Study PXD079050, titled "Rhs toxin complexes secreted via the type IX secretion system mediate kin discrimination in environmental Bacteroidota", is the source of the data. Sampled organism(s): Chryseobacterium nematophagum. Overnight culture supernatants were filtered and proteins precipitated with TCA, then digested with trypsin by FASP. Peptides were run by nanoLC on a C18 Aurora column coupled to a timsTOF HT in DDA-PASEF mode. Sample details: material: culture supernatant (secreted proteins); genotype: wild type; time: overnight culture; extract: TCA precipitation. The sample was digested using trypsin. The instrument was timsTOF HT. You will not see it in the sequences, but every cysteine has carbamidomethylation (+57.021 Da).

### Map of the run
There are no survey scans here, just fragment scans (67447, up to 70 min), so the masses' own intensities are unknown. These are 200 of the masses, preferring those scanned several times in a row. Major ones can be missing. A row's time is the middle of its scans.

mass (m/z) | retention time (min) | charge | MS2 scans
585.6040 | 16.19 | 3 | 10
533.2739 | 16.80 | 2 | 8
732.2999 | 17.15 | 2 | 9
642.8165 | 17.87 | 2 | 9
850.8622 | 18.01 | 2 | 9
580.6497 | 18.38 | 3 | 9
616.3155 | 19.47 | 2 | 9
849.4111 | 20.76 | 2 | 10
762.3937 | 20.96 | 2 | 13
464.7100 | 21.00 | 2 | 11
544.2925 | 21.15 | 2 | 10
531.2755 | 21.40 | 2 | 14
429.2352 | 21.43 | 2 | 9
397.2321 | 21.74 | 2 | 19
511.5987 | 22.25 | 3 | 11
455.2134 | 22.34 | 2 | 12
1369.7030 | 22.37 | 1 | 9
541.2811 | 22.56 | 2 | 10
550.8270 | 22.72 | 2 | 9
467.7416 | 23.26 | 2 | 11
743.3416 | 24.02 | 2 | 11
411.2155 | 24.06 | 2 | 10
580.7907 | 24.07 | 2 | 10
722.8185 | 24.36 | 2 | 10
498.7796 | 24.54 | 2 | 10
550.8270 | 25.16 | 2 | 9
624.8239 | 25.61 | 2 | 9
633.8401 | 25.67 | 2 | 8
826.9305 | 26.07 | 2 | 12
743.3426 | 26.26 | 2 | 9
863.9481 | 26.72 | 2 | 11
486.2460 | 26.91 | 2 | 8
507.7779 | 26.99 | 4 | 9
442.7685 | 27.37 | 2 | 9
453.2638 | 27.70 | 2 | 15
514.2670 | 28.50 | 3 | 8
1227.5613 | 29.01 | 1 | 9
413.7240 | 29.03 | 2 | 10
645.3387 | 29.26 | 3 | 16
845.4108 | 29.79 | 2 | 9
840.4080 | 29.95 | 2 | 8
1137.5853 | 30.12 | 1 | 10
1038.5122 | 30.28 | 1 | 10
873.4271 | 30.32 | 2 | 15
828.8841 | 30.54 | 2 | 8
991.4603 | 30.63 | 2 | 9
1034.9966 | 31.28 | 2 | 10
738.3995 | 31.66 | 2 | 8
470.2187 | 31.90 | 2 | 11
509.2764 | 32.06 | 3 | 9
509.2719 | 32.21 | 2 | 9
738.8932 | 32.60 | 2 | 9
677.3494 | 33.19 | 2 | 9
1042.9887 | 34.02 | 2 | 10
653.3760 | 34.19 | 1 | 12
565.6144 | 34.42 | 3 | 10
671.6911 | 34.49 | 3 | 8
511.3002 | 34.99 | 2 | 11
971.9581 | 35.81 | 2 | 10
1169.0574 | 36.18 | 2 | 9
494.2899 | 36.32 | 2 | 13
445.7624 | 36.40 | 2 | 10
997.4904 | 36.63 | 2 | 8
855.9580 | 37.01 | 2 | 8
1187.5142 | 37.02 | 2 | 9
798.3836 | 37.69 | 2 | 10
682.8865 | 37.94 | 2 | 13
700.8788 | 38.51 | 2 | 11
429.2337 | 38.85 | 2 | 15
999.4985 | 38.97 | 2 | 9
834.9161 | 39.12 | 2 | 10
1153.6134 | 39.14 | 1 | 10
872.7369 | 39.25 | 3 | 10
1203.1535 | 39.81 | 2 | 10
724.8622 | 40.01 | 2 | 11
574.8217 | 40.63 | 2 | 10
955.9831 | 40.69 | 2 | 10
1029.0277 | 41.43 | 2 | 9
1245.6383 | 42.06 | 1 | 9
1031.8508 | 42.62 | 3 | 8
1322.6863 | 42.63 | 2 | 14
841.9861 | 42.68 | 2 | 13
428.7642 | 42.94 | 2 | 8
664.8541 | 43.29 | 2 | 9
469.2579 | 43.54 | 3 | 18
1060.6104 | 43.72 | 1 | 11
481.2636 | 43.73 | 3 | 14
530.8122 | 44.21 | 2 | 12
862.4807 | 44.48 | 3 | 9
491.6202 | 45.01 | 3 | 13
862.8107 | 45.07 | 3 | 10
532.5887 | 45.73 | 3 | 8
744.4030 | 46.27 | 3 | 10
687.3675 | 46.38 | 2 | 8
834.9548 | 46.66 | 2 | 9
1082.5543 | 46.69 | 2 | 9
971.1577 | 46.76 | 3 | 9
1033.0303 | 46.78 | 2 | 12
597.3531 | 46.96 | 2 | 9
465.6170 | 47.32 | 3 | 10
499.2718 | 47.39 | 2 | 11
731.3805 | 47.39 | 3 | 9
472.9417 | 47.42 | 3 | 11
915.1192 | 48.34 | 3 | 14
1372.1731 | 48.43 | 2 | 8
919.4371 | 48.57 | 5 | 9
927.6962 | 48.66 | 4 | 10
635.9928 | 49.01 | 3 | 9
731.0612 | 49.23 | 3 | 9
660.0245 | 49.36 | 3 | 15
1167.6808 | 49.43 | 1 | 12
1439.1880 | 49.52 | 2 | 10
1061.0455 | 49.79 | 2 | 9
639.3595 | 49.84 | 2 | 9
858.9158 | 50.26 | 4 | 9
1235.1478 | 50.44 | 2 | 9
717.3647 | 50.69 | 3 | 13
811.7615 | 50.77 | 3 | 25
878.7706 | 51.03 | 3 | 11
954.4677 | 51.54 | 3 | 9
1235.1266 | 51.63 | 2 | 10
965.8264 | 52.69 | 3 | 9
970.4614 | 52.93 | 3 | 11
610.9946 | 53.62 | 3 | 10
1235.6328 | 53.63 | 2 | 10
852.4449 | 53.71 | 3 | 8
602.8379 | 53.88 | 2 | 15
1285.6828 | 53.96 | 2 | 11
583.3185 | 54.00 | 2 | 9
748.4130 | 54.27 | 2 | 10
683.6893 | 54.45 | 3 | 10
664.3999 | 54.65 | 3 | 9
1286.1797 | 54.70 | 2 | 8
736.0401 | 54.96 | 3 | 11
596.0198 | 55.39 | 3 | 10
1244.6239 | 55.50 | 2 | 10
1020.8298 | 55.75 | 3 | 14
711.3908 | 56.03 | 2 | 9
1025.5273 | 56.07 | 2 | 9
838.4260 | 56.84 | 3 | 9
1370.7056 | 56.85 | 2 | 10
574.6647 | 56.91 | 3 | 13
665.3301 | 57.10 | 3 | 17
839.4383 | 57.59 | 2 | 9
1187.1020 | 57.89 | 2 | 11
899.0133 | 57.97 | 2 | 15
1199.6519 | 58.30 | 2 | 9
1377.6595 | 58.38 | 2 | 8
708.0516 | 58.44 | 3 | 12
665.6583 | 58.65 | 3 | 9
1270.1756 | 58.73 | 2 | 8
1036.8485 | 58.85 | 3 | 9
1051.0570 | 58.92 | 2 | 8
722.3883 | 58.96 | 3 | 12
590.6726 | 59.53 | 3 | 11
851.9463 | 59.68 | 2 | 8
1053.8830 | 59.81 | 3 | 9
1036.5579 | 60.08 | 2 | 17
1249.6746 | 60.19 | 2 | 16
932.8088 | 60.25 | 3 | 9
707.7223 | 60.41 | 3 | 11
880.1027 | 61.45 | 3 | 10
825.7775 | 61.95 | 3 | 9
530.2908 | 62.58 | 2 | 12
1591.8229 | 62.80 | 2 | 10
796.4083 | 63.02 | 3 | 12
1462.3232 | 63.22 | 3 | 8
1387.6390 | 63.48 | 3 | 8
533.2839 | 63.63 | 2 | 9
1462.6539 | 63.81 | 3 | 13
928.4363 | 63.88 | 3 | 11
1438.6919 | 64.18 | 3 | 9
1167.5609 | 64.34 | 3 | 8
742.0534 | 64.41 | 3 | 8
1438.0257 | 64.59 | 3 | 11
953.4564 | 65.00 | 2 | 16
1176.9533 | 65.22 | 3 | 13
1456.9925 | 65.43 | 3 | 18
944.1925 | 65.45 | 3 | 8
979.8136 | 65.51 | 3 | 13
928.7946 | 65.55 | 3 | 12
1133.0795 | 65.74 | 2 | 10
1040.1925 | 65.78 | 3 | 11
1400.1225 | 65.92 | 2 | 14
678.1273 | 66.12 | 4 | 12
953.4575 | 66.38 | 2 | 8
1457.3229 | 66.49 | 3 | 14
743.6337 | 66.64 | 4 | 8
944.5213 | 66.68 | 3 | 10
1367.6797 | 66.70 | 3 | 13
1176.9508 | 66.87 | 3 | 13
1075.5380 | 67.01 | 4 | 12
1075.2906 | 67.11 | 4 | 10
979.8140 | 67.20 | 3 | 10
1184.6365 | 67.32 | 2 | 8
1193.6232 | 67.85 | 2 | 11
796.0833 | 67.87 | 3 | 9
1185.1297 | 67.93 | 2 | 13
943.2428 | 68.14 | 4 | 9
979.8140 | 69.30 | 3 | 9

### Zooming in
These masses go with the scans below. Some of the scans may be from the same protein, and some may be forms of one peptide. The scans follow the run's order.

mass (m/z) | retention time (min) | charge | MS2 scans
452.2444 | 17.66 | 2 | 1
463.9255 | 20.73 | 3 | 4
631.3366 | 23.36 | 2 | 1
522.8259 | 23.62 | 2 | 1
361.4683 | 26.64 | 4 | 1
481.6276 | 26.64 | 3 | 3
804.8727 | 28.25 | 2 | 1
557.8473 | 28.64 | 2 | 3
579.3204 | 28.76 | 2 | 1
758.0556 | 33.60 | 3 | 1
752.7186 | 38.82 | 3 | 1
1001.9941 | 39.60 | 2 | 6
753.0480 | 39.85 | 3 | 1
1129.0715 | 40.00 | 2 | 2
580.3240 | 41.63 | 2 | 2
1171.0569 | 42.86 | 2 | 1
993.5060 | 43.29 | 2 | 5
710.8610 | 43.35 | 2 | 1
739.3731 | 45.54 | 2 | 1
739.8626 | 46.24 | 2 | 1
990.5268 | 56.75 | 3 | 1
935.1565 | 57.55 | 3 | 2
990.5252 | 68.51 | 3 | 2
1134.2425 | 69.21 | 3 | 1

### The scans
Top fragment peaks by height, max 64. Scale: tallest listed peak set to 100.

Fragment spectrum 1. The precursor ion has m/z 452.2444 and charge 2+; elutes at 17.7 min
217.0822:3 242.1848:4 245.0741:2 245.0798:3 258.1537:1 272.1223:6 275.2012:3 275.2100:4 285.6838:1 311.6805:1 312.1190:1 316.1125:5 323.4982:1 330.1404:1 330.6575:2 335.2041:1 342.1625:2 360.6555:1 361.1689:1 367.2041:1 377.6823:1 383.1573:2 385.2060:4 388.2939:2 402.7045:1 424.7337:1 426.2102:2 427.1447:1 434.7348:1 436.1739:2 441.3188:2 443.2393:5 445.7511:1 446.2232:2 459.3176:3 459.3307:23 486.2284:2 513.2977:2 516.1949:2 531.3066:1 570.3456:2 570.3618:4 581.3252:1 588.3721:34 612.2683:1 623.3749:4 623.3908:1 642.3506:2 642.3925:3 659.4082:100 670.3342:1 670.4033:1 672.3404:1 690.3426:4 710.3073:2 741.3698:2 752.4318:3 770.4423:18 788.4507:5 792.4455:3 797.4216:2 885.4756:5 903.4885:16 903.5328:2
Ions assigned: a2+ (217.0822); int. LK (242.1848); b2+ (245.0741); int. AEA (272.1223); y2+ (275.2100); y5-H2O++ (285.6838); b3+ (316.1125); int. AEAL (385.2060); y3+ (388.2939); b4-H2O+ (427.1447); y4-H2O+ (441.3188); precursor-H2O++ (443.2393); y4+ (459.3307); b5+ (516.1949); y5-H2O+ (570.3618); y5+ (588.3721); y6-NH3+ (642.3925); y6+ (659.4082); y7-H2O+ (770.4423); y7+ (788.4507)
Ranking:
1. DEAEALKK (prob. 0.99)
Source protein: Large ribosomal subunit protein bL12 (rplL, A0A3M7L5P5)

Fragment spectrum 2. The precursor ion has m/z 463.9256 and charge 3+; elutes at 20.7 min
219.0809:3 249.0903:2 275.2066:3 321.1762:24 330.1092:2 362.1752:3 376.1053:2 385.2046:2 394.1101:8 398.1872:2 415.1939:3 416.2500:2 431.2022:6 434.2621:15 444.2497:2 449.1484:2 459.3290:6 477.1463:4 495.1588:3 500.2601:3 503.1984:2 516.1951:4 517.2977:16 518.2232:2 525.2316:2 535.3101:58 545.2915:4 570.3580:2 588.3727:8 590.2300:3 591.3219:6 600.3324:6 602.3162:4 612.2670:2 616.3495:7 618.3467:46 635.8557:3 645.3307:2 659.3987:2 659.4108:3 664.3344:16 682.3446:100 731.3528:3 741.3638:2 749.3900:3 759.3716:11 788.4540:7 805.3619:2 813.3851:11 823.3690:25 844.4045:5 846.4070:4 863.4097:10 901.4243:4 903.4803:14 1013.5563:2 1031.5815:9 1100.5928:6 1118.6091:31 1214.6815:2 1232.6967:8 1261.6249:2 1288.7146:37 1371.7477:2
Relative to scan 1, the neutral mass is about 486.28 Da heavier. Recurring here: scan 1's y2+, y4+, y5+, y6+ and y7+. Shifted by that mass: scan 1's b2+ to 731.3528 (b7+ here).
Ions assigned: y2+ (275.2066); int. ISKD (444.2497); y4+ (459.3290); y5-H2O+ (570.3580); y5+ (588.3727); b6+ (602.3162); y11++ (616.3495); y12-H2O++ (635.8557); y6+ (659.4108); b7+ (731.3528); y7+ (788.4540); y8+ (903.4803); y9-H2O+ (1013.5563); y9+ (1031.5815); y10-H2O+ (1100.5928); y10+ (1118.6091); y12+ (1288.7146)
Ranking:
1. TGISKDEAEALKK (prob. 0.99)
Source protein: Large ribosomal subunit protein bL12 (rplL, A0A3M7L5P5)
Probable second peptide in the scan: DMM[+15.9949]TISSK/2 at m/z 464.71, with y3+ (321.1762); b3+ (394.1101); y4+ (434.2621); b4+ (495.1588); y5+ (535.3101); y6+ (682.3446); y7+ (813.3851)

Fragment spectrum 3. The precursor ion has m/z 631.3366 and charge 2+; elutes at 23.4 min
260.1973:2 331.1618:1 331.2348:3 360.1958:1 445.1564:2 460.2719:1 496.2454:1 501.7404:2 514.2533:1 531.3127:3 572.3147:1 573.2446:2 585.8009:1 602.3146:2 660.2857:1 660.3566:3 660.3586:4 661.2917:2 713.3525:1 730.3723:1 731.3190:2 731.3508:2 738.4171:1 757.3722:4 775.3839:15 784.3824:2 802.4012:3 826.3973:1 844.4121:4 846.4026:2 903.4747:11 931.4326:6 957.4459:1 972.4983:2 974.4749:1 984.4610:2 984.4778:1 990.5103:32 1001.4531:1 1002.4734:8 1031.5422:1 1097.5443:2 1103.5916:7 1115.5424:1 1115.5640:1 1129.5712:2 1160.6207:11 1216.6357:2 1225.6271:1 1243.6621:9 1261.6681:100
Against scan 2, the neutral mass is about 128.10 Da lighter. Recurring here: that scan's b6+ and b7+. Shifted by that mass: that scan's y4+ to 331.2348 (y3+ here), y5+ to 460.2719 (y4+ here), y6+ to 531.3127 (y5+ here), y7+ to 660.3566 (y6+ here), y8+ to 775.3839 (y7+ here).
Ions assigned: y2+ (260.1973); int. SKD (331.1618); y3+ (331.2348); int. DEAE (445.1564); y4+ (460.2719); b10++ (501.7404); y5+ (531.3127); b6+ (602.3146); y6+ (660.3566); b7-H2O+ (713.3525); b7+ (731.3508); y7-H2O+ (757.3722); y7+ (775.3839); b8-H2O+ (784.3824); b8+ (802.4012); y8+ (903.4747); b9+ (931.4326); y9-H2O+ (972.4983); a10+ (974.4749); b10-H2O+ (984.4610); y9+ (990.5103); b10+ (1002.4734); b11-H2O+ (1097.5443); y10+ (1103.5916); b11+ (1115.5640); y11+ (1160.6207); precursor+ (1261.6681)
Ranking:
1. TGISKDEAEALK (prob. 0.99)
Source protein: Large ribosomal subunit protein bL12 (rplL, A0A3M7L5P5)

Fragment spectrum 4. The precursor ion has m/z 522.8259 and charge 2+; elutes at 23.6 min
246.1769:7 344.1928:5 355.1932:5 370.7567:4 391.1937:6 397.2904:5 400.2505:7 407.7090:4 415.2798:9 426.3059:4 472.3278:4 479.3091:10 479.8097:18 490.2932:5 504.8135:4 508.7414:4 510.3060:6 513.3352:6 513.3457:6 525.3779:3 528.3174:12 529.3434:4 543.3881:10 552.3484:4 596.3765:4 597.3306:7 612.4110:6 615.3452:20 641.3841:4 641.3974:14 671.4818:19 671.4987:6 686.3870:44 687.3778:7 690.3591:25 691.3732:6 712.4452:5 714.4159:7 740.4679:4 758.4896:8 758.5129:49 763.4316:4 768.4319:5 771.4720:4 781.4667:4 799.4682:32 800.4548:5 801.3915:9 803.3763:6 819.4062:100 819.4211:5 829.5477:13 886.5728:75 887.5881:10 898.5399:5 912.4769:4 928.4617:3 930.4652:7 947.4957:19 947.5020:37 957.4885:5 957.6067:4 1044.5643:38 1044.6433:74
Ions assigned: y2+ (246.1769); int. GASK (344.1928); y7-H2O++ (370.7567); y8++ (415.2798); int. KLAI (426.3059); y10++ (479.3091); y5+ (543.3881); b7-H2O+ (597.3306); b7+ (615.3452); y6+ (671.4818); b8+ (686.3870); y7+ (758.5129); a9+ (771.4720); b9-H2O+ (781.4667); b9+ (799.4682); y8+ (829.5477); y9+ (886.5728); b10+ (898.5399); y10+ (957.6067); precursor+ (1044.6433)
Ranking:
1. SAGASKLAIVK (prob. 0.99)
Source protein: Large ribosomal subunit protein bL12 (rplL, A0A3M7L5P5)

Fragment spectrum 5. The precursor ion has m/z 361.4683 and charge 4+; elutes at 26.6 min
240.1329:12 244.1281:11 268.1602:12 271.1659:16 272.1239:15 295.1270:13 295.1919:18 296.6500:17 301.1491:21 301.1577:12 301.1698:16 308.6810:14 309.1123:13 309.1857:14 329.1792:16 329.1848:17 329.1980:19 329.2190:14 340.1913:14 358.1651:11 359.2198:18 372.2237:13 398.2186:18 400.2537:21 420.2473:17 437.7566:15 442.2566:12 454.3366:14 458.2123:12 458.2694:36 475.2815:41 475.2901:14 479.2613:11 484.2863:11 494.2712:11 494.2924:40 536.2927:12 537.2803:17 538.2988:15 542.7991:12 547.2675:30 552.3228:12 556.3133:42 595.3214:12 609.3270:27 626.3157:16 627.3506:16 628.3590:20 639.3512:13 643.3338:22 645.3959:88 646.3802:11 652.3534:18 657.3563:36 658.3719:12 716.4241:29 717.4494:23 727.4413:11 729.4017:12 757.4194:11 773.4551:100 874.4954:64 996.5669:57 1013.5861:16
Ions assigned: y3-H2O+ (329.1792); int. KEA (329.1848); y9++ (437.7566); y4-NH3+ (458.2694); y4+ (475.2901); y10++ (494.2924); y11-H2O++ (542.7991); y6-NH3+ (628.3590); y6+ (645.3959); y7+ (716.4241); b7+ (727.4413); y8+ (773.4551); y9+ (874.4954)
Ranking:
1. LVKDLTGAGLKEAK (prob. 0.90)
Source protein: Large ribosomal subunit protein bL12 (rplL, A0A3M7L5P5)

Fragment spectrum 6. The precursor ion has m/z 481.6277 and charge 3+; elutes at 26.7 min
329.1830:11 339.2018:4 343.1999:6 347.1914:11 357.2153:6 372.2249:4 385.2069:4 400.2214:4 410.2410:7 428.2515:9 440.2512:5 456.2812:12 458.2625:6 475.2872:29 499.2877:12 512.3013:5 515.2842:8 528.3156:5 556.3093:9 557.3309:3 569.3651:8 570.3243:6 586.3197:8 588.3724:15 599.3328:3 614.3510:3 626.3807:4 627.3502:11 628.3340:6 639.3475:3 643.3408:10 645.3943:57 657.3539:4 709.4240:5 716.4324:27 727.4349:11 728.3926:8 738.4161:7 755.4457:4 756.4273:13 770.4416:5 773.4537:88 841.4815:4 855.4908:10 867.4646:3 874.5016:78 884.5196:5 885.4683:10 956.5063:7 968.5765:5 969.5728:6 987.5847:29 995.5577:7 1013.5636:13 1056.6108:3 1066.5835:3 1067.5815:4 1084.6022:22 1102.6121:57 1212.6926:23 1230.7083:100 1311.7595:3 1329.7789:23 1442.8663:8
Same neutral mass as scan 5, in a different charge state and at about the same time. The peaks in common include scan 5's b7+, y4+, y6+, y7+, y8+ and y9+.
Ions assigned: y3-H2O+ (329.1830); int. VKD (343.1999); y3+ (347.1914); int. KDL (357.2153); b9++ (428.2515); b4+ (456.2812); y4-NH3+ (458.2625); y4+ (475.2872); b5+ (569.3651); y5+ (588.3724); y6+ (645.3943); b7-H2O+ (709.4240); y7+ (716.4324); b7+ (727.4349); y8-H2O+ (755.4457); y8-NH3+ (756.4273); y8+ (773.4537); b9+ (855.4908); y9+ (874.5016); b10+ (968.5765); y10-H2O+ (969.5728); y10+ (987.5847); y11-H2O+ (1084.6022); y11+ (1102.6121); y12-H2O+ (1212.6926); y12+ (1230.7083); y13-H2O+ (1311.7595); y13+ (1329.7789); precursor+ (1442.8663)
Ranking:
1. LVKDLTGAGLKEAK (prob. 0.99)
Source protein: Large ribosomal subunit protein bL12 (rplL, A0A3M7L5P5)

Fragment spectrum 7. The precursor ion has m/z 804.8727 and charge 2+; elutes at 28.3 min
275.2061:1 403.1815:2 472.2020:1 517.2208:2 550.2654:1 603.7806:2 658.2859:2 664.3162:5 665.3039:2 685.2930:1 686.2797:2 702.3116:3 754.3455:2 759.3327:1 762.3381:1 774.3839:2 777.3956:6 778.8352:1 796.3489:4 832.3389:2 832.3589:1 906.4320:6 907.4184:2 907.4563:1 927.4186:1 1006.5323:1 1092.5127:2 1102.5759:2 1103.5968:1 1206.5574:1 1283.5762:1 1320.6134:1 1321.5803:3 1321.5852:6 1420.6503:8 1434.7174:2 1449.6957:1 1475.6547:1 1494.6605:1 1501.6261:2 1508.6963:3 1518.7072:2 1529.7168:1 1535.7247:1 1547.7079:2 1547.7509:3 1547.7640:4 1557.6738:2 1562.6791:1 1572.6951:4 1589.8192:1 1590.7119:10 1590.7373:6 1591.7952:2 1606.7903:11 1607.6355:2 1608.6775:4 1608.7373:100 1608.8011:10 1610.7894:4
Ions assigned: y2+ (275.2061); b4+ (403.1815); b5+ (517.2208); y4+ (550.2654); y9++ (603.7806); b6-H2O+ (685.2930); b6-NH3+ (686.2797); y11-NH3++ (702.3116); y12++ (754.3455); y6+ (777.3956); precursor-NH3++ (796.3489); b7+ (832.3389); y7+ (906.4320); b8-H2O+ (927.4186); y8+ (1092.5127); y9+ (1206.5574); y10+ (1321.5852); y11+ (1420.6503); precursor+ (1608.7373)
Ranking:
1. TSVDNWEINCDKK (prob. 0.99)
Source protein: DUF3757 domain-containing protein (D1632_12385, A0A3M7L6R9)

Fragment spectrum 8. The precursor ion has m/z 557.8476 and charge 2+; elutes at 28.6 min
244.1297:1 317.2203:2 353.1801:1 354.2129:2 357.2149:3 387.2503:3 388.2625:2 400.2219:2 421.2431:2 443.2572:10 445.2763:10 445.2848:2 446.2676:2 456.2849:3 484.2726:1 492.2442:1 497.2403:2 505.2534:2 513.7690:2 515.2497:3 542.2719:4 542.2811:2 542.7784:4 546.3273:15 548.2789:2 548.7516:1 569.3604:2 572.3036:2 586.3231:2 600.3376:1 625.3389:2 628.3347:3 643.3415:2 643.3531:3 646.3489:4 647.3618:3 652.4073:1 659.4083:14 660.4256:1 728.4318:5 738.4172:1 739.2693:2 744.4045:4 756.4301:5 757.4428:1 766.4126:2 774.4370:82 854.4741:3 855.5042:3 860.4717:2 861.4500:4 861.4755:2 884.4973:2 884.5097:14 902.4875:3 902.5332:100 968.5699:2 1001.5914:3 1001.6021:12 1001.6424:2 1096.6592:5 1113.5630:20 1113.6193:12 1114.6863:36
Compared with scan 6, the neutral mass is about 328.18 Da lighter. Recurring here: that scan's b4+, b5+, b9+ and b10+. Shifted by that mass: scan 6's y6+ to 317.2203 (y3+ here), y7+ to 388.2625 (y4+ here), y8+ to 445.2763 (y5+ here), y9+ to 546.3273 (y6+ here), y10+ to 659.4083 (y7+ here).
Ions assigned: int. KD (244.1297); y3+ (317.2203); int. KDL (357.2149); y4+ (388.2625); y9-NH3++ (443.2572); y5+ (445.2763); b4+ (456.2849); y6+ (546.3273); b5+ (569.3604); b6-H2O+ (652.4073); y7+ (659.4083); y8-H2O+ (756.4301); y8+ (774.4370); b9+ (855.5042); y9-H2O+ (884.5097); y9+ (902.5332); b10+ (968.5699); y10+ (1001.6021); precursor+ (1114.6863)
Ranking:
1. LVKDLTGAGLK (prob. 0.99)
Source protein: Large ribosomal subunit protein bL12 (rplL, A0A3M7L5P5)

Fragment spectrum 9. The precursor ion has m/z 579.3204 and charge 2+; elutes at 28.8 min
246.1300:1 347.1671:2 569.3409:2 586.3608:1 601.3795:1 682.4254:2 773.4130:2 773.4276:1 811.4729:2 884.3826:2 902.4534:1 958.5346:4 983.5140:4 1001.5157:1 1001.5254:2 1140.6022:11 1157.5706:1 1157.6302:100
Ions assigned: y3+ (347.1671); b5+ (569.3409); b6+ (682.4254); y7+ (773.4130); b7+ (811.4729); y8+ (902.4534); b9+ (983.5140); y9+ (1001.5254); precursor+ (1157.6302)
Ranking:
1. RVELALEGDR (prob. 0.90)
Source protein: RagB/SusD family nutrient uptake outer membrane protein (D1632_13010, A0A3M7L919)

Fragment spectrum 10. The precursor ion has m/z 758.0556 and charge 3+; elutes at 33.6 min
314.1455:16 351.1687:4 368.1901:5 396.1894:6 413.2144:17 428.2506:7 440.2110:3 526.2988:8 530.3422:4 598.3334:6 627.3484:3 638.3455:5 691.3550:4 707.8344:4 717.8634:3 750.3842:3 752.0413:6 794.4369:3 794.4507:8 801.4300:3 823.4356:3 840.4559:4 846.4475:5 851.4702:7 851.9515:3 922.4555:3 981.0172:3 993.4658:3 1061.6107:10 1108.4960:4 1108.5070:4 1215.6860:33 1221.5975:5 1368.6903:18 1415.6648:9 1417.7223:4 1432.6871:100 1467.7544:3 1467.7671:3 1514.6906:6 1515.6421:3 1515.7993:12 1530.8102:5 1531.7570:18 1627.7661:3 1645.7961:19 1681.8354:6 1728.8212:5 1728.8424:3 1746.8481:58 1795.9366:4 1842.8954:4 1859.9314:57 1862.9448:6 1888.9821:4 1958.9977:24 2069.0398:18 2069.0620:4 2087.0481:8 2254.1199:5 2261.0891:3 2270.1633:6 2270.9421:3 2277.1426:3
Ions assigned: b3+ (314.1455); b4-NH3+ (396.1894); b4+ (413.2144); int. VITN (428.2506); int. PNID (440.2110); b5+ (526.2988); y4+ (530.3422); b6+ (627.3484); precursor-H2O+++ (752.0413); b8-NH3+ (823.4356); b8+ (840.4559); y7+ (846.4475); y9+ (1108.5070); y10+ (1221.5975); y12-CH4SO+ (1368.6903); y12-NH3+ (1415.6648); y12+ (1432.6871); y13-CH4SO+ (1467.7544); y13+ (1531.7570); b15+ (1627.7661); y14+ (1645.7961); y15-H2O+ (1728.8424); y15+ (1746.8481); y16-CH4SO+ (1795.9366); y16-NH3+ (1842.8954); y16+ (1859.9314); y17+ (1958.9977); y18-H2O+ (2069.0398); y18+ (2087.0481)
Ranking:
1. ANQVITNVPNIDM[+15.9949]NSDLKNR (prob. 0.99)
Source protein: RagB/SusD family nutrient uptake outer membrane protein (D1632_13010, A0A3M7L919)

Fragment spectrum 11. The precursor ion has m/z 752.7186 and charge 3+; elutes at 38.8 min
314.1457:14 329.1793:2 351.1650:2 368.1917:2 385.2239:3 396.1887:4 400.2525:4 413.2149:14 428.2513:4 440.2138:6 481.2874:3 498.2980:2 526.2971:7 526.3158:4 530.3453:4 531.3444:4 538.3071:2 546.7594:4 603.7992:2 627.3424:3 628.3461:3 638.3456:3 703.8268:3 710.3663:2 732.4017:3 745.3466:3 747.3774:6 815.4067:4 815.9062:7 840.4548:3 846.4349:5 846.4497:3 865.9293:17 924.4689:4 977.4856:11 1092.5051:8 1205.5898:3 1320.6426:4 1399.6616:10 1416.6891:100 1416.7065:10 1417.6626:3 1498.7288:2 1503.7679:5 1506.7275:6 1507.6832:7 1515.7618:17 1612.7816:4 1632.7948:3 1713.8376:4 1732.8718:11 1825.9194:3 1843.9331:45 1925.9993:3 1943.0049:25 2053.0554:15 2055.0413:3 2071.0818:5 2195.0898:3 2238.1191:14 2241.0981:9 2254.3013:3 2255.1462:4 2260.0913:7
Compared with scan 10, this peptide measures about 16.01 Da lighter. Shared peaks include scan 10's b3+, b4+, b5+, b6+, b8+, y4+ and y7+. Shifted by that mass: that scan's y9+ to 1092.5051, y10+ to 1205.5898, y12+ to 1416.6891, y13+ to 1515.7618, y16+ to 1843.9331.
Ions assigned: b3+ (314.1457); b4-NH3+ (396.1887); b4+ (413.2149); int. VITN (428.2513); int. PNID (440.2138); b5+ (526.2971); y4+ (530.3453); y9++ (546.7594); b6+ (627.3424); y5-NH3+ (628.3461); y6+ (732.4017); y14++ (815.4067); y14++ 13C (815.9062); b8+ (840.4548); y7+ (846.4497); y15++ (865.9293); y8+ (977.4856); y9+ (1092.5051); y10+ (1205.5898); y12-NH3+ (1399.6616); y12+ (1416.6891); y13-NH3+ (1498.7288); b14-H2O+ (1506.7275); y13+ (1515.7618); y14-NH3+ (1612.7816); y15-NH3+ (1713.8376); y16-H2O+ (1825.9194); y16+ (1843.9331); y17-NH3+ (1925.9993); y17+ (1943.0049); y18-H2O+ (2053.0554); y18+ (2071.0818)
Ranking:
1. ANQVITNVPNIDMNSDLKNR (prob. 0.99)
Source protein: RagB/SusD family nutrient uptake outer membrane protein (D1632_13010, A0A3M7L919)

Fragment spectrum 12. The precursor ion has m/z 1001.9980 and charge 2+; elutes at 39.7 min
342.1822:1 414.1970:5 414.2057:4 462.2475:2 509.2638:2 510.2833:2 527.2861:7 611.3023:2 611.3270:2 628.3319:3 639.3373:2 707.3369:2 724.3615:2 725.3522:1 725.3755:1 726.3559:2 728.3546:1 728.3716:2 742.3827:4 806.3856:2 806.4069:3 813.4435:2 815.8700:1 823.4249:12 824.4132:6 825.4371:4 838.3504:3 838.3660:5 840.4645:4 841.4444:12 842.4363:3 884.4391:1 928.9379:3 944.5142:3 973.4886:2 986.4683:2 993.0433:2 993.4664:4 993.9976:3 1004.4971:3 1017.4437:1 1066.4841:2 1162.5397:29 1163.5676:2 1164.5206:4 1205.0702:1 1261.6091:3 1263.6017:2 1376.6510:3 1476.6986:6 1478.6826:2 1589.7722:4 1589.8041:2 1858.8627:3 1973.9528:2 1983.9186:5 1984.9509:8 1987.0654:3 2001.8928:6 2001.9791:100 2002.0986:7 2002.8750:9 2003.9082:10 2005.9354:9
Ions assigned: b4+ (414.1970); y4+ (462.2475); b5-H2O+ (509.2638); b5+ (527.2861); b6-NH3+ (611.3023); b6+ (628.3319); b7-H2O+ (724.3615); b7-NH3+ (725.3522); b7+ (742.3827); a8+ (813.4435); b8-H2O+ (823.4249); b8-NH3+ (824.4132); y7+ (838.3660); b8+ (841.4444); precursor-NH3++ (993.4664); y10+ (1162.5397); y11+ (1261.6091); b12-NH3+ (1263.6017); y13+ (1476.6986); y14+ (1589.7722)
Ranking:
1. ANQ[+0.9840]VITNVPNIDM[+15.9949]NSDLK (prob. 0.45)
2. AN[+0.9840]QVITNVPNIDM[+15.9949]NSDLK (prob. 0.40)
Source protein: RagB/SusD family nutrient uptake outer membrane protein (D1632_13010, A0A3M7L919)

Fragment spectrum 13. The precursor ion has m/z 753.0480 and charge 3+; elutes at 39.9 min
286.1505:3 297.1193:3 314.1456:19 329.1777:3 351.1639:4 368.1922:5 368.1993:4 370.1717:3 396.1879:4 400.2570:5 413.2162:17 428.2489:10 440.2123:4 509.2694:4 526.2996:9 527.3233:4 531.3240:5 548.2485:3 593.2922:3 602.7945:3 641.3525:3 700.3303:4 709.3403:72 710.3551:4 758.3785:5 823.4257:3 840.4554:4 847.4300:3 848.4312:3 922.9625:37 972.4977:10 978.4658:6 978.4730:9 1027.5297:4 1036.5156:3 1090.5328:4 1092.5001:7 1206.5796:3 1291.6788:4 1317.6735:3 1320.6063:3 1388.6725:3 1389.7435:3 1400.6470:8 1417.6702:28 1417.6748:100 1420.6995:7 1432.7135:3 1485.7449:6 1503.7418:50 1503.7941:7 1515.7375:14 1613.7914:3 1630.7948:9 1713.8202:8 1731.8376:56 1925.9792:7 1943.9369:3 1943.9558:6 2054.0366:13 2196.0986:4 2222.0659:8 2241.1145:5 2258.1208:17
Compared with scan 11, this peptide measures about 0.99 Da heavier. Shared peaks include that scan's b3+, b4+, b5+ and b8+. Shifted by that mass: scan 11's y4+ to 531.3240, y7+ to 847.4300, y8+ to 978.4658, y10+ to 1206.5796, y12+ to 1417.6748.
Ions assigned: a3+ (286.1505); b3-NH3+ (297.1193); b3+ (314.1456); b4-NH3+ (396.1879); b4+ (413.2162); int. VITN (428.2489); int. PNID (440.2123); b5-NH3+ (509.2694); b5+ (526.2996); y4+ (531.3240); y12-H2O++ (700.3303); y12++ (709.3403); b8-NH3+ (823.4257); b8+ (840.4554); y7+ (847.4300); y7+ 13C (848.4312); y16++ (922.9625); y17++ (972.4977); y8+ (978.4658); y18-H2O++ (1027.5297); y18++ (1036.5156); y10+ (1206.5796); y11+ (1320.6063); y12-NH3+ (1400.6470); y12+ (1417.6748); y14+ (1630.7948); y15-H2O+ (1713.8202); y15+ (1731.8376); y17-H2O+ (1925.9792); y18-H2O+ (2054.0366)
Ranking:
1. ANQVITNVPNIDMNSDLKN[+0.9840]R (prob. 0.95)
Source protein: RagB/SusD family nutrient uptake outer membrane protein (D1632_13010, A0A3M7L919)

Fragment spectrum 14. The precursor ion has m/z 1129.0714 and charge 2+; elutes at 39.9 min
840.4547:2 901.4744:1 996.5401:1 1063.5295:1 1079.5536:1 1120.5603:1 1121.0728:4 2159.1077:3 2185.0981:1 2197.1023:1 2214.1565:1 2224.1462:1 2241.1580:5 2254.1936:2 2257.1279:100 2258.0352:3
Ions assigned: -
Ranking: no peptide assigned

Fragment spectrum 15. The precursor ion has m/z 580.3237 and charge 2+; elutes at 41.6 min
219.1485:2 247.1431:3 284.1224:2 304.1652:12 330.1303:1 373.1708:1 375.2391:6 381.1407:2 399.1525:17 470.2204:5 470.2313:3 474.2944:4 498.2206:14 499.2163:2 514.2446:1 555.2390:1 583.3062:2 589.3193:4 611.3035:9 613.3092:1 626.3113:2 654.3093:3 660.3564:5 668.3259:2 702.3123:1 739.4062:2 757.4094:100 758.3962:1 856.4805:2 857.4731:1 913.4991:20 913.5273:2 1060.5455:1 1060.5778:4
Ions assigned: a2+ (219.1485); b2+ (247.1431); int. PAD (284.1224); b3+ (304.1652); int. DDV (330.1303); int. PADD (399.1525); y4+ (474.2944); int. PADDV (498.2206); y5+ (589.3193); int. PADDVI (611.3035); y6+ (660.3564); y7-H2O+ (739.4062); y7+ (757.4094); y8+ (856.4805); y9+ (913.4991); y10+ (1060.5778)
Ranking:
1. VFGVPADDVIK (prob. 0.99)
Source protein: RagB/SusD family nutrient uptake outer membrane protein (D1632_13010, A0A3M7L919)

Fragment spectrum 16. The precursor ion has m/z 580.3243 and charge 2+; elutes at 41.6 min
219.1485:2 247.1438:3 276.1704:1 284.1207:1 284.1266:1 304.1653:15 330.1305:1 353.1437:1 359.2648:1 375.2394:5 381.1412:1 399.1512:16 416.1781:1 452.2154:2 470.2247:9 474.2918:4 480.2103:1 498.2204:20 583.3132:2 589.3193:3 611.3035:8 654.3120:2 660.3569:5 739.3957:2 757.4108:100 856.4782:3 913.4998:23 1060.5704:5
Same precursor as scan 15 and at about the same time. The peaks in common include that scan's b3+, y4+, y5+, y6+, y7+, y8+, y9+ and y10+.
Ions assigned: a2+ (219.1485); b2+ (247.1438); a3+ (276.1704); int. PAD (284.1266); b3+ (304.1653); int. DDV (330.1305); y3+ (359.2648); int. PADD (399.1512); y4+ (474.2918); int. PADDV (498.2204); y5+ (589.3193); int. PADDVI (611.3035); y6+ (660.3569); y7-H2O+ (739.3957); y7+ (757.4108); y8+ (856.4782); y9+ (913.4998); y10+ (1060.5704)
Ranking:
1. VFGVPADDVIK (prob. 0.99)
Source protein: RagB/SusD family nutrient uptake outer membrane protein (D1632_13010, A0A3M7L919)

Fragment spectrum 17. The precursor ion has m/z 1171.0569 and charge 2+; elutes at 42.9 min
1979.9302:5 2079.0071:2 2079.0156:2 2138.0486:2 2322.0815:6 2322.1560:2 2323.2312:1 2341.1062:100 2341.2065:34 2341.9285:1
Ions assigned: y18+ (1979.9302); y19+ (2079.0071)
Ranking:
1. VYVPTSLNNNACGYGSIQ[+0.9840]NIR (prob. 0.15)
2. VYVPTSLNNNACGYGSIQN[+0.9840]IR (prob. 0.10)
3. VYVPTSLNNN[+0.9840]ACGYGSIQNIR (prob. 0.10)
4. VYVPTSLNN[+0.9840]NACGYGSIQNIR (prob. 0.10)
5. something unlisted (prob. 0.55)
Source protein: RagB/SusD family nutrient uptake outer membrane protein (D1632_13010, A0A3M7L919), if the peptide is right

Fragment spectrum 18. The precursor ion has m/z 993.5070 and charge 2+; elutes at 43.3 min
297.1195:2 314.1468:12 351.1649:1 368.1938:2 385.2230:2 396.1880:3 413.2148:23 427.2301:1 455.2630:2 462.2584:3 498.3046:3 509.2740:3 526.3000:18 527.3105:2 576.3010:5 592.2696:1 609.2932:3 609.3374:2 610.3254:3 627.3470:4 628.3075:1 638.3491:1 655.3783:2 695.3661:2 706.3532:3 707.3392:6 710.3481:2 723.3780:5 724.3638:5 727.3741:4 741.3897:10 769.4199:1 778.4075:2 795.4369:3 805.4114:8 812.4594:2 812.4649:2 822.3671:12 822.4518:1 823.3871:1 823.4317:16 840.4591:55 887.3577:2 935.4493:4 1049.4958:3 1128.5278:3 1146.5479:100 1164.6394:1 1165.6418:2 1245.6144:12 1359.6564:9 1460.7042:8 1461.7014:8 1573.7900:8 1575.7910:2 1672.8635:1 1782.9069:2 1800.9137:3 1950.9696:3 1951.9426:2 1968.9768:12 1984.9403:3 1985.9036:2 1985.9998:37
Compared with scan 11, the neutral mass is about 270.13 Da lighter. Recurring here: that scan's b3+, b4+, b5+, b6+ and b8+. Shifted by that mass: scan 11's y6+ to 462.2584 (y4+ here), y7+ to 576.3010 (y5+ here), y8+ to 707.3392 (y6+ here), y9+ to 822.3671 (y7+ here), y10+ to 935.4493 (y8+ here).
Ions assigned: b3-NH3+ (297.1195); b3+ (314.1468); a4+ (385.2230); b4-NH3+ (396.1880); b4+ (413.2148); int. NQVI (455.2630); y4+ (462.2584); a5+ (498.3046); b5-NH3+ (509.2740); b5+ (526.3000); y5+ (576.3010); b6-H2O+ (609.3374); b6-NH3+ (610.3254); b6+ (627.3470); y6+ (707.3392); b7-H2O+ (723.3780); b7-NH3+ (724.3638); b7+ (741.3897); a8+ (812.4649); y7+ (822.3671); b8-H2O+ (822.4518); b8-NH3+ (823.4317); b8+ (840.4591); y8+ (935.4493); y9+ (1049.4958); y10-H2O+ (1128.5278); y10+ (1146.5479); b11+ (1164.6394); b11+ 13C (1165.6418); y11+ (1245.6144); y12+ (1359.6564); y13+ (1460.7042); y13+ 13C (1461.7014); y14+ (1573.7900); y15+ (1672.8635); y16-H2O+ (1782.9069); y16+ (1800.9137); precursor+ (1985.9998)
Ranking:
1. ANQVITNVPNIDMNSDLK (prob. 0.99)
Source protein: RagB/SusD family nutrient uptake outer membrane protein (D1632_13010, A0A3M7L919)

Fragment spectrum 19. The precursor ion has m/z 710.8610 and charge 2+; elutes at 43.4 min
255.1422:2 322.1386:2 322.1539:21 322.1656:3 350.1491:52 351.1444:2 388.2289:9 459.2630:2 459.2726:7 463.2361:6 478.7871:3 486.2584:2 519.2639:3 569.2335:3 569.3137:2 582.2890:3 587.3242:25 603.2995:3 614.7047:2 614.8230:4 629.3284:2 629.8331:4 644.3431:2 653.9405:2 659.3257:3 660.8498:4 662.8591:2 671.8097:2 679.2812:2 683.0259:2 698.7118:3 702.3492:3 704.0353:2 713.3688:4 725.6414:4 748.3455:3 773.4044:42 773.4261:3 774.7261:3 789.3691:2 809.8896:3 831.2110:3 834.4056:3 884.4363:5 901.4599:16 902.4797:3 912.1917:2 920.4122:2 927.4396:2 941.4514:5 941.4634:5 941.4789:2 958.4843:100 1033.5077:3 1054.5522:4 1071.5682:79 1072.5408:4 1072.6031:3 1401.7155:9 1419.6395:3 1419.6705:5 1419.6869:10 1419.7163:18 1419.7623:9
Ions assigned: a2+ (322.1539); b2+ (350.1491); y3+ (388.2289); y4+ (459.2630); b3+ (463.2361); y5+ (587.3242); y10++ (629.3284); precursor-NH3++ (702.3492); y6+ (773.4044); y7-NH3+ (884.4363); y7+ (901.4599); y8-NH3+ (941.4634); y8+ (958.4843); y9-NH3+ (1054.5522); y9+ (1071.5682)
Ranking:
1. YWIGQWQAVNR (prob. 0.99)
Source protein: RagB/SusD family nutrient uptake outer membrane protein (D1632_13010, A0A3M7L919)

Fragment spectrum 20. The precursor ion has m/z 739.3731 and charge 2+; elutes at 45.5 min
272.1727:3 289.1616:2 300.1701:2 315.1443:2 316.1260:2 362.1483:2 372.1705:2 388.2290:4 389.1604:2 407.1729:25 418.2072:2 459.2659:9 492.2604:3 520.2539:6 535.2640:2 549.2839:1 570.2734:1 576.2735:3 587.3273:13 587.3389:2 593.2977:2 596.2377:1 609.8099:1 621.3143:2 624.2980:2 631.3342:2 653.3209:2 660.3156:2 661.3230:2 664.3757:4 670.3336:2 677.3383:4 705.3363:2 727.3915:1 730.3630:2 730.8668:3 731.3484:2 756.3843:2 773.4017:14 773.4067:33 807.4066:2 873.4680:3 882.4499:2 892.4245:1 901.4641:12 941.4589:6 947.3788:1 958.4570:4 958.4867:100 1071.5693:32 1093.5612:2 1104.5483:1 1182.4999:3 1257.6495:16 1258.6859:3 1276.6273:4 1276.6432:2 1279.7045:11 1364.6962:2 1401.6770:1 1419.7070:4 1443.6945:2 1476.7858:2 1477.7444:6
Against scan 19, the neutral mass is about 57.02 Da heavier. The peaks in common include scan 19's y3+, y4+, y5+, y6+, y7+, y8+ and y9+. Moved by the same mass: scan 19's b2+ to 407.1729 (b3+ here), b3+ to 520.2539 (b4+ here).
Ions assigned: y2+ (289.1616); int. WI (300.1701); int. QW (315.1443); y3+ (388.2290); b3-H2O+ (389.1604); b3+ (407.1729); y4+ (459.2659); a4+ (492.2604); b4+ (520.2539); y5+ (587.3273); a6+ (677.3383); b6+ (705.3363); precursor-H2O++ (730.3630); precursor-H2O++ 13C (730.8668); y6-NH3+ (756.3843); y6+ (773.4067); y7+ (901.4641); y8-NH3+ (941.4589); y8+ (958.4867); y9+ (1071.5693); y10+ (1257.6495)
Ranking:
1. GYWIGQWQAVNR (prob. 0.99)
Source protein: RagB/SusD family nutrient uptake outer membrane protein (D1632_13010, A0A3M7L919)

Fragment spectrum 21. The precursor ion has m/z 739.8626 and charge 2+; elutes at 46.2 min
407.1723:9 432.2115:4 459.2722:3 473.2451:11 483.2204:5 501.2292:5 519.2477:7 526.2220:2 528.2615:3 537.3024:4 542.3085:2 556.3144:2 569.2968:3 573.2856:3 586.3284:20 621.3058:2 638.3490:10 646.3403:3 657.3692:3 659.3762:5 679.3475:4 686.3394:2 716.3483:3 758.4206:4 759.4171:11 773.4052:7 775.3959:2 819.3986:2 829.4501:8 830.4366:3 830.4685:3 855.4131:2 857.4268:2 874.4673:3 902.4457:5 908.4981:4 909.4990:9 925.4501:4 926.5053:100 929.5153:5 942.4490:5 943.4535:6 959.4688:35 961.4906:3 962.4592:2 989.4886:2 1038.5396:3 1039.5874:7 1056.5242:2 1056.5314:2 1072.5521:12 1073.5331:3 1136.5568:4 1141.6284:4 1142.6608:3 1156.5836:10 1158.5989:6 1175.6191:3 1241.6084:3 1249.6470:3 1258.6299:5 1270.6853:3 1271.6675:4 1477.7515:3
Compared with scan 20, this peptide measures about 0.98 Da heavier. The peaks in common include that scan's b3+, y4+ and y6+. Moved by the same mass: scan 20's y7+ to 902.4457, y8+ to 959.4688, y9+ to 1072.5521, y10+ to 1258.6299.
Ions assigned: b3+ (407.1723); y4+ (459.2722); y9-NH3++ (528.2615); y10-NH3++ (621.3058); y6+ (773.4052); y7+ (902.4457); y8-NH3+ (942.4490); y8+ (959.4688); y9+ (1072.5521); y10-NH3+ (1241.6084); y10+ (1258.6299)
Ranking:
1. GYWIGQ[+0.9840]WQAVNR (prob. 0.95)
Source protein: RagB/SusD family nutrient uptake outer membrane protein (D1632_13010, A0A3M7L919)

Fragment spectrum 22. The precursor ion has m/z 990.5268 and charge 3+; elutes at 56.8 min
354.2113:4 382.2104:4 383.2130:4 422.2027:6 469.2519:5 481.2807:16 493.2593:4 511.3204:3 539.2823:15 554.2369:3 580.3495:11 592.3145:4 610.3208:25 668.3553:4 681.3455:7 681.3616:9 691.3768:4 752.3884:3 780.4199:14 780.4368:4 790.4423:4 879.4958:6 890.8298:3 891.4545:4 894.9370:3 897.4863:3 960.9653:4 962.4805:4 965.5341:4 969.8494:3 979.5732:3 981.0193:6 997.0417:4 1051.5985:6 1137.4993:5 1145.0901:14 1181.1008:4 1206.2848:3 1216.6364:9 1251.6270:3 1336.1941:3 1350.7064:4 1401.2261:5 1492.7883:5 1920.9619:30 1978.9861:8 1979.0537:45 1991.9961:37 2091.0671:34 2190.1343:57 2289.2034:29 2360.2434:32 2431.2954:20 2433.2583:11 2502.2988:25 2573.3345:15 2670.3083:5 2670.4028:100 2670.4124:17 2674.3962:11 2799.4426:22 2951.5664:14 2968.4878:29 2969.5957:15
Ions assigned: int. PAAAA (382.2104); int. PAAAAV (481.2807); b6+ (539.2823); b7-H2O+ (592.3145); b7+ (610.3208); b8+ (681.3616); b9+ (780.4199); b10+ (879.4958); y23++ (1145.0901); y11+ (1350.7064); y13+ (1492.7883); y19+ (1920.9619); y20+ (1991.9961); y21+ (2091.0671); y22+ (2190.1343); y23+ (2289.2034); y24+ (2360.2434); y25+ (2431.2954); y26+ (2502.2988); y27+ (2573.3345); y28+ (2670.4028); y29+ (2799.4426)
Ranking:
1. GIEPAAAAVVVAGGGAGEAAEEKTEFDVILK (prob. 0.90)
Source protein: Large ribosomal subunit protein bL12 (rplL, A0A3M7L5P5)

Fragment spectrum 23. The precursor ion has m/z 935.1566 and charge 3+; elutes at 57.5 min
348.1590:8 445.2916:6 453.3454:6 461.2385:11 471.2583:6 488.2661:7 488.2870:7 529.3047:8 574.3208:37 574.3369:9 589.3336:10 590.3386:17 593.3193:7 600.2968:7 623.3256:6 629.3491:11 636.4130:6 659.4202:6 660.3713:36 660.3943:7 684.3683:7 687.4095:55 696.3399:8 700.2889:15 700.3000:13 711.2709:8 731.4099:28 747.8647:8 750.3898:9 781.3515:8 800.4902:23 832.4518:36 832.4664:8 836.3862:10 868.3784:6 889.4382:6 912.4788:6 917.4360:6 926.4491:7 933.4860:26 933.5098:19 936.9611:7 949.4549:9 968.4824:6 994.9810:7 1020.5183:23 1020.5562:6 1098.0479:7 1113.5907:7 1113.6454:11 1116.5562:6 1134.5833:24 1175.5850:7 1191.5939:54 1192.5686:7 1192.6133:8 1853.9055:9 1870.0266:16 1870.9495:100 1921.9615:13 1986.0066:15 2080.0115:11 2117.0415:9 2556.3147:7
Ions assigned: b3+ (348.1590); int. ILLI (453.3454); b4+ (461.2385); y4-NH3+ (471.2583); y4+ (488.2870); b5+ (574.3208); y5+ (589.3336); y6+ (660.3713); b6+ (687.4095); y7+ (731.4099); b7+ (800.4902); y8+ (832.4518); y9+ (933.5098); y19-NH3++ (936.9611); y10+ (1020.5183); y11-H2O+ (1116.5562); y11+ (1134.5833); y12+ (1191.5939); b18-NH3+ (1853.9055); b18+ (1870.9495); y21+ (2117.0415)
Ranking:
1. FAEILLINAEAANELGNSTTAATNLNK (prob. 0.99)
Source protein: RagB/SusD family nutrient uptake outer membrane protein (D1632_13010, A0A3M7L919)

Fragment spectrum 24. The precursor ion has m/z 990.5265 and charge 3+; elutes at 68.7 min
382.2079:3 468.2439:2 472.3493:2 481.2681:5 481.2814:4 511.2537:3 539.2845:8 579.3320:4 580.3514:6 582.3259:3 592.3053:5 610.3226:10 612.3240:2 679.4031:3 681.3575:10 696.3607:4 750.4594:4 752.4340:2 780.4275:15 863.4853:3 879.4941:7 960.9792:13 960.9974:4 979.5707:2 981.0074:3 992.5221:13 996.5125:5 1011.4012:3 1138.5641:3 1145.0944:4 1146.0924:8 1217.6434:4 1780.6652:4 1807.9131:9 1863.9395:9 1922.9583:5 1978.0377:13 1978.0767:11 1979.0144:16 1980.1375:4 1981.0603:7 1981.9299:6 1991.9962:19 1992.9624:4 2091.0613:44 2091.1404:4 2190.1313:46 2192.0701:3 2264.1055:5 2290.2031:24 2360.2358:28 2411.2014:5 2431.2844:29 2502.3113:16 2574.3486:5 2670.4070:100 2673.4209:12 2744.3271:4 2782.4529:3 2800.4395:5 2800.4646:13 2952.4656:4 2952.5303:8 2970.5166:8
The same precursor as scan 22, but 12 min later. Shared peaks include scan 22's y20+, y21+, y22+, y23++, y24+, y25+, y26+ and y28+.
Ions assigned: int. PAAAA (382.2079); b5+ (468.2439); y4+ (472.3493); b6+ (539.2845); a7+ (582.3259); b7-H2O+ (592.3053); b7+ (610.3226); b8+ (681.3575); a9+ (752.4340); b9+ (780.4275); y7+ (863.4853); b10+ (879.4941); y19++ (960.9792); y20++ (996.5125); y23++ (1145.0944); y18+ (1863.9395); y20+ (1991.9962); y21+ (2091.0613); y22+ (2190.1313); y24+ (2360.2358); y25+ (2431.2844); y26+ (2502.3113); y28+ (2670.4070); y29-NH3+ (2782.4529)
Ranking:
1. GIEPAAAAVVVAGGGAGEAAEEKTEFDVILK (prob. 0.90)
Source protein: Large ribosomal subunit protein bL12 (rplL, A0A3M7L5P5)

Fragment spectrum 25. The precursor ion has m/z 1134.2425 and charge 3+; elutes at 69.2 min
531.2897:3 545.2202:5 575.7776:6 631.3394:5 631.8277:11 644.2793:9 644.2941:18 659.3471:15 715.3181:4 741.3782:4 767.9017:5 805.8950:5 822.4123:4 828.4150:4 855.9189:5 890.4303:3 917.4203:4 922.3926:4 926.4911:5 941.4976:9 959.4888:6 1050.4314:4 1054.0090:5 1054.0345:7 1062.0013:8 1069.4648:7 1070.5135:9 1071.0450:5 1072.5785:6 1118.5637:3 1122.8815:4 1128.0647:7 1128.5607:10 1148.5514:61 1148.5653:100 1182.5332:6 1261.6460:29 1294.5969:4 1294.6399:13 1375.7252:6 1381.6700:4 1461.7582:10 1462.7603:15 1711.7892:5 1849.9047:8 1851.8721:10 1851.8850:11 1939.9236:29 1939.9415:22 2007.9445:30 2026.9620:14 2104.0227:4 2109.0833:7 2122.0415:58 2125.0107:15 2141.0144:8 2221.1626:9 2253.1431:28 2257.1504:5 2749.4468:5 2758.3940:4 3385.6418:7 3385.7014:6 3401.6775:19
Ions assigned: y5+ (531.2897); b5+ (545.2202); y12++ (631.3394); b6+ (644.2941); y7+ (659.3471); y8+ (822.4123); y21++ (1054.0345); precursor-NH3+++ (1128.5607); y11+ (1148.5653); y12+ (1261.6460); b11+ (1294.6399); b12+ (1381.6700); y14+ (1461.7582); y14+ 13C (1462.7603); b17-NH3+ (1851.8721); b18+ (1939.9236); b19+ (2026.9620); b20-H2O+ (2122.0415); b21+ (2253.1431)
Ranking:
1. NSVDEVYNFIISDLTSAASILPQTYGAADLGR (prob. 0.90)
Source protein: RagB/SusD family nutrient uptake outer membrane protein (D1632_13010, A0A3M7L919)

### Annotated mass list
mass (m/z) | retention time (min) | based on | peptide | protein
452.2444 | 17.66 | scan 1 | DEAEALKK | rplL
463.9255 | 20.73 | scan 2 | TGISKDEAEALKK | rplL
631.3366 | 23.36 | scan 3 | TGISKDEAEALK | rplL
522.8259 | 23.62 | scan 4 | SAGASKLAIVK | rplL
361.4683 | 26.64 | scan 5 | LVKDLTGAGLKEAK | rplL
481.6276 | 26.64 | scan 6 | LVKDLTGAGLKEAK | rplL
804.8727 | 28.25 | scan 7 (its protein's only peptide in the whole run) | TSVDNWEINCDKK | DUF3757 domain-containing protein (A0A3M7L6R9) (rests on one peptide)
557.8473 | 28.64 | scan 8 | LVKDLTGAGLK | rplL
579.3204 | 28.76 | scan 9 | RVELALEGDR | RagB/SusD family nutrient uptake outer membrane protein (A0A3M7L919)
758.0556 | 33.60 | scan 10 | ANQVITNVPNIDM[+15.9949]NSDLKNR | RagB/SusD family nutrient uptake outer membrane protein (A0A3M7L919)
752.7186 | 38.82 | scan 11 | ANQVITNVPNIDMNSDLKNR | RagB/SusD family nutrient uptake outer membrane protein (A0A3M7L919)
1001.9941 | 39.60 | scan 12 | ANQ[+0.9840]VITNVPNIDM[+15.9949]NSDLK (site uncertain) | RagB/SusD family nutrient uptake outer membrane protein (A0A3M7L919)
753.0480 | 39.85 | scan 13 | ANQVITNVPNIDMNSDLKN[+0.9840]R | RagB/SusD family nutrient uptake outer membrane protein (A0A3M7L919)
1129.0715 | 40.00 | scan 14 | unknown | -
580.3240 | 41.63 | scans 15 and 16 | VFGVPADDVIK | RagB/SusD family nutrient uptake outer membrane protein (A0A3M7L919)
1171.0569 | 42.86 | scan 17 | VYVPTSLNNNACGYGSIQ[+0.9840]NIR (only a guess) | RagB/SusD family nutrient uptake outer membrane protein (A0A3M7L919), if the peptide is right
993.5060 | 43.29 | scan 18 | ANQVITNVPNIDMNSDLK | RagB/SusD family nutrient uptake outer membrane protein (A0A3M7L919)
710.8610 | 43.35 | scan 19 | YWIGQWQAVNR | RagB/SusD family nutrient uptake outer membrane protein (A0A3M7L919)
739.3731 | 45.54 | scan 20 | GYWIGQWQAVNR | RagB/SusD family nutrient uptake outer membrane protein (A0A3M7L919)
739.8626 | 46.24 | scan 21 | GYWIGQ[+0.9840]WQAVNR | RagB/SusD family nutrient uptake outer membrane protein (A0A3M7L919)
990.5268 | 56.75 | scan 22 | GIEPAAAAVVVAGGGAGEAAEEKTEFDVILK | rplL
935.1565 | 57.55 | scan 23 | FAEILLINAEAANELGNSTTAATNLNK | RagB/SusD family nutrient uptake outer membrane protein (A0A3M7L919)
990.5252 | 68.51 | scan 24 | GIEPAAAAVVVAGGGAGEAAEEKTEFDVILK | rplL
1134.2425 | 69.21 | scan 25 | NSVDEVYNFIISDLTSAASILPQTYGAADLGR | RagB/SusD family nutrient uptake outer membrane protein (A0A3M7L919)

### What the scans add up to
- Scans 1, 2, 3, 4, 5, 6, 8, 22 and 24: 7 peptides of Large ribosomal subunit protein bL12 (rplL, A0A3M7L5P5). These scans cover residues 31-86 and 98-110 of its 122 residues.
- Scans 9, 10, 11, 12, 13, 15, 16, 18, 19, 20, 21, 23 and 25: 8 peptides of RagB/SusD family nutrient uptake outer membrane protein (D1632_13010, A0A3M7L919). These scans cover residues 65-75, 102-133, 171-202, 362-388 and 415-424 of its 471 residues. Scan 17 may belong here too.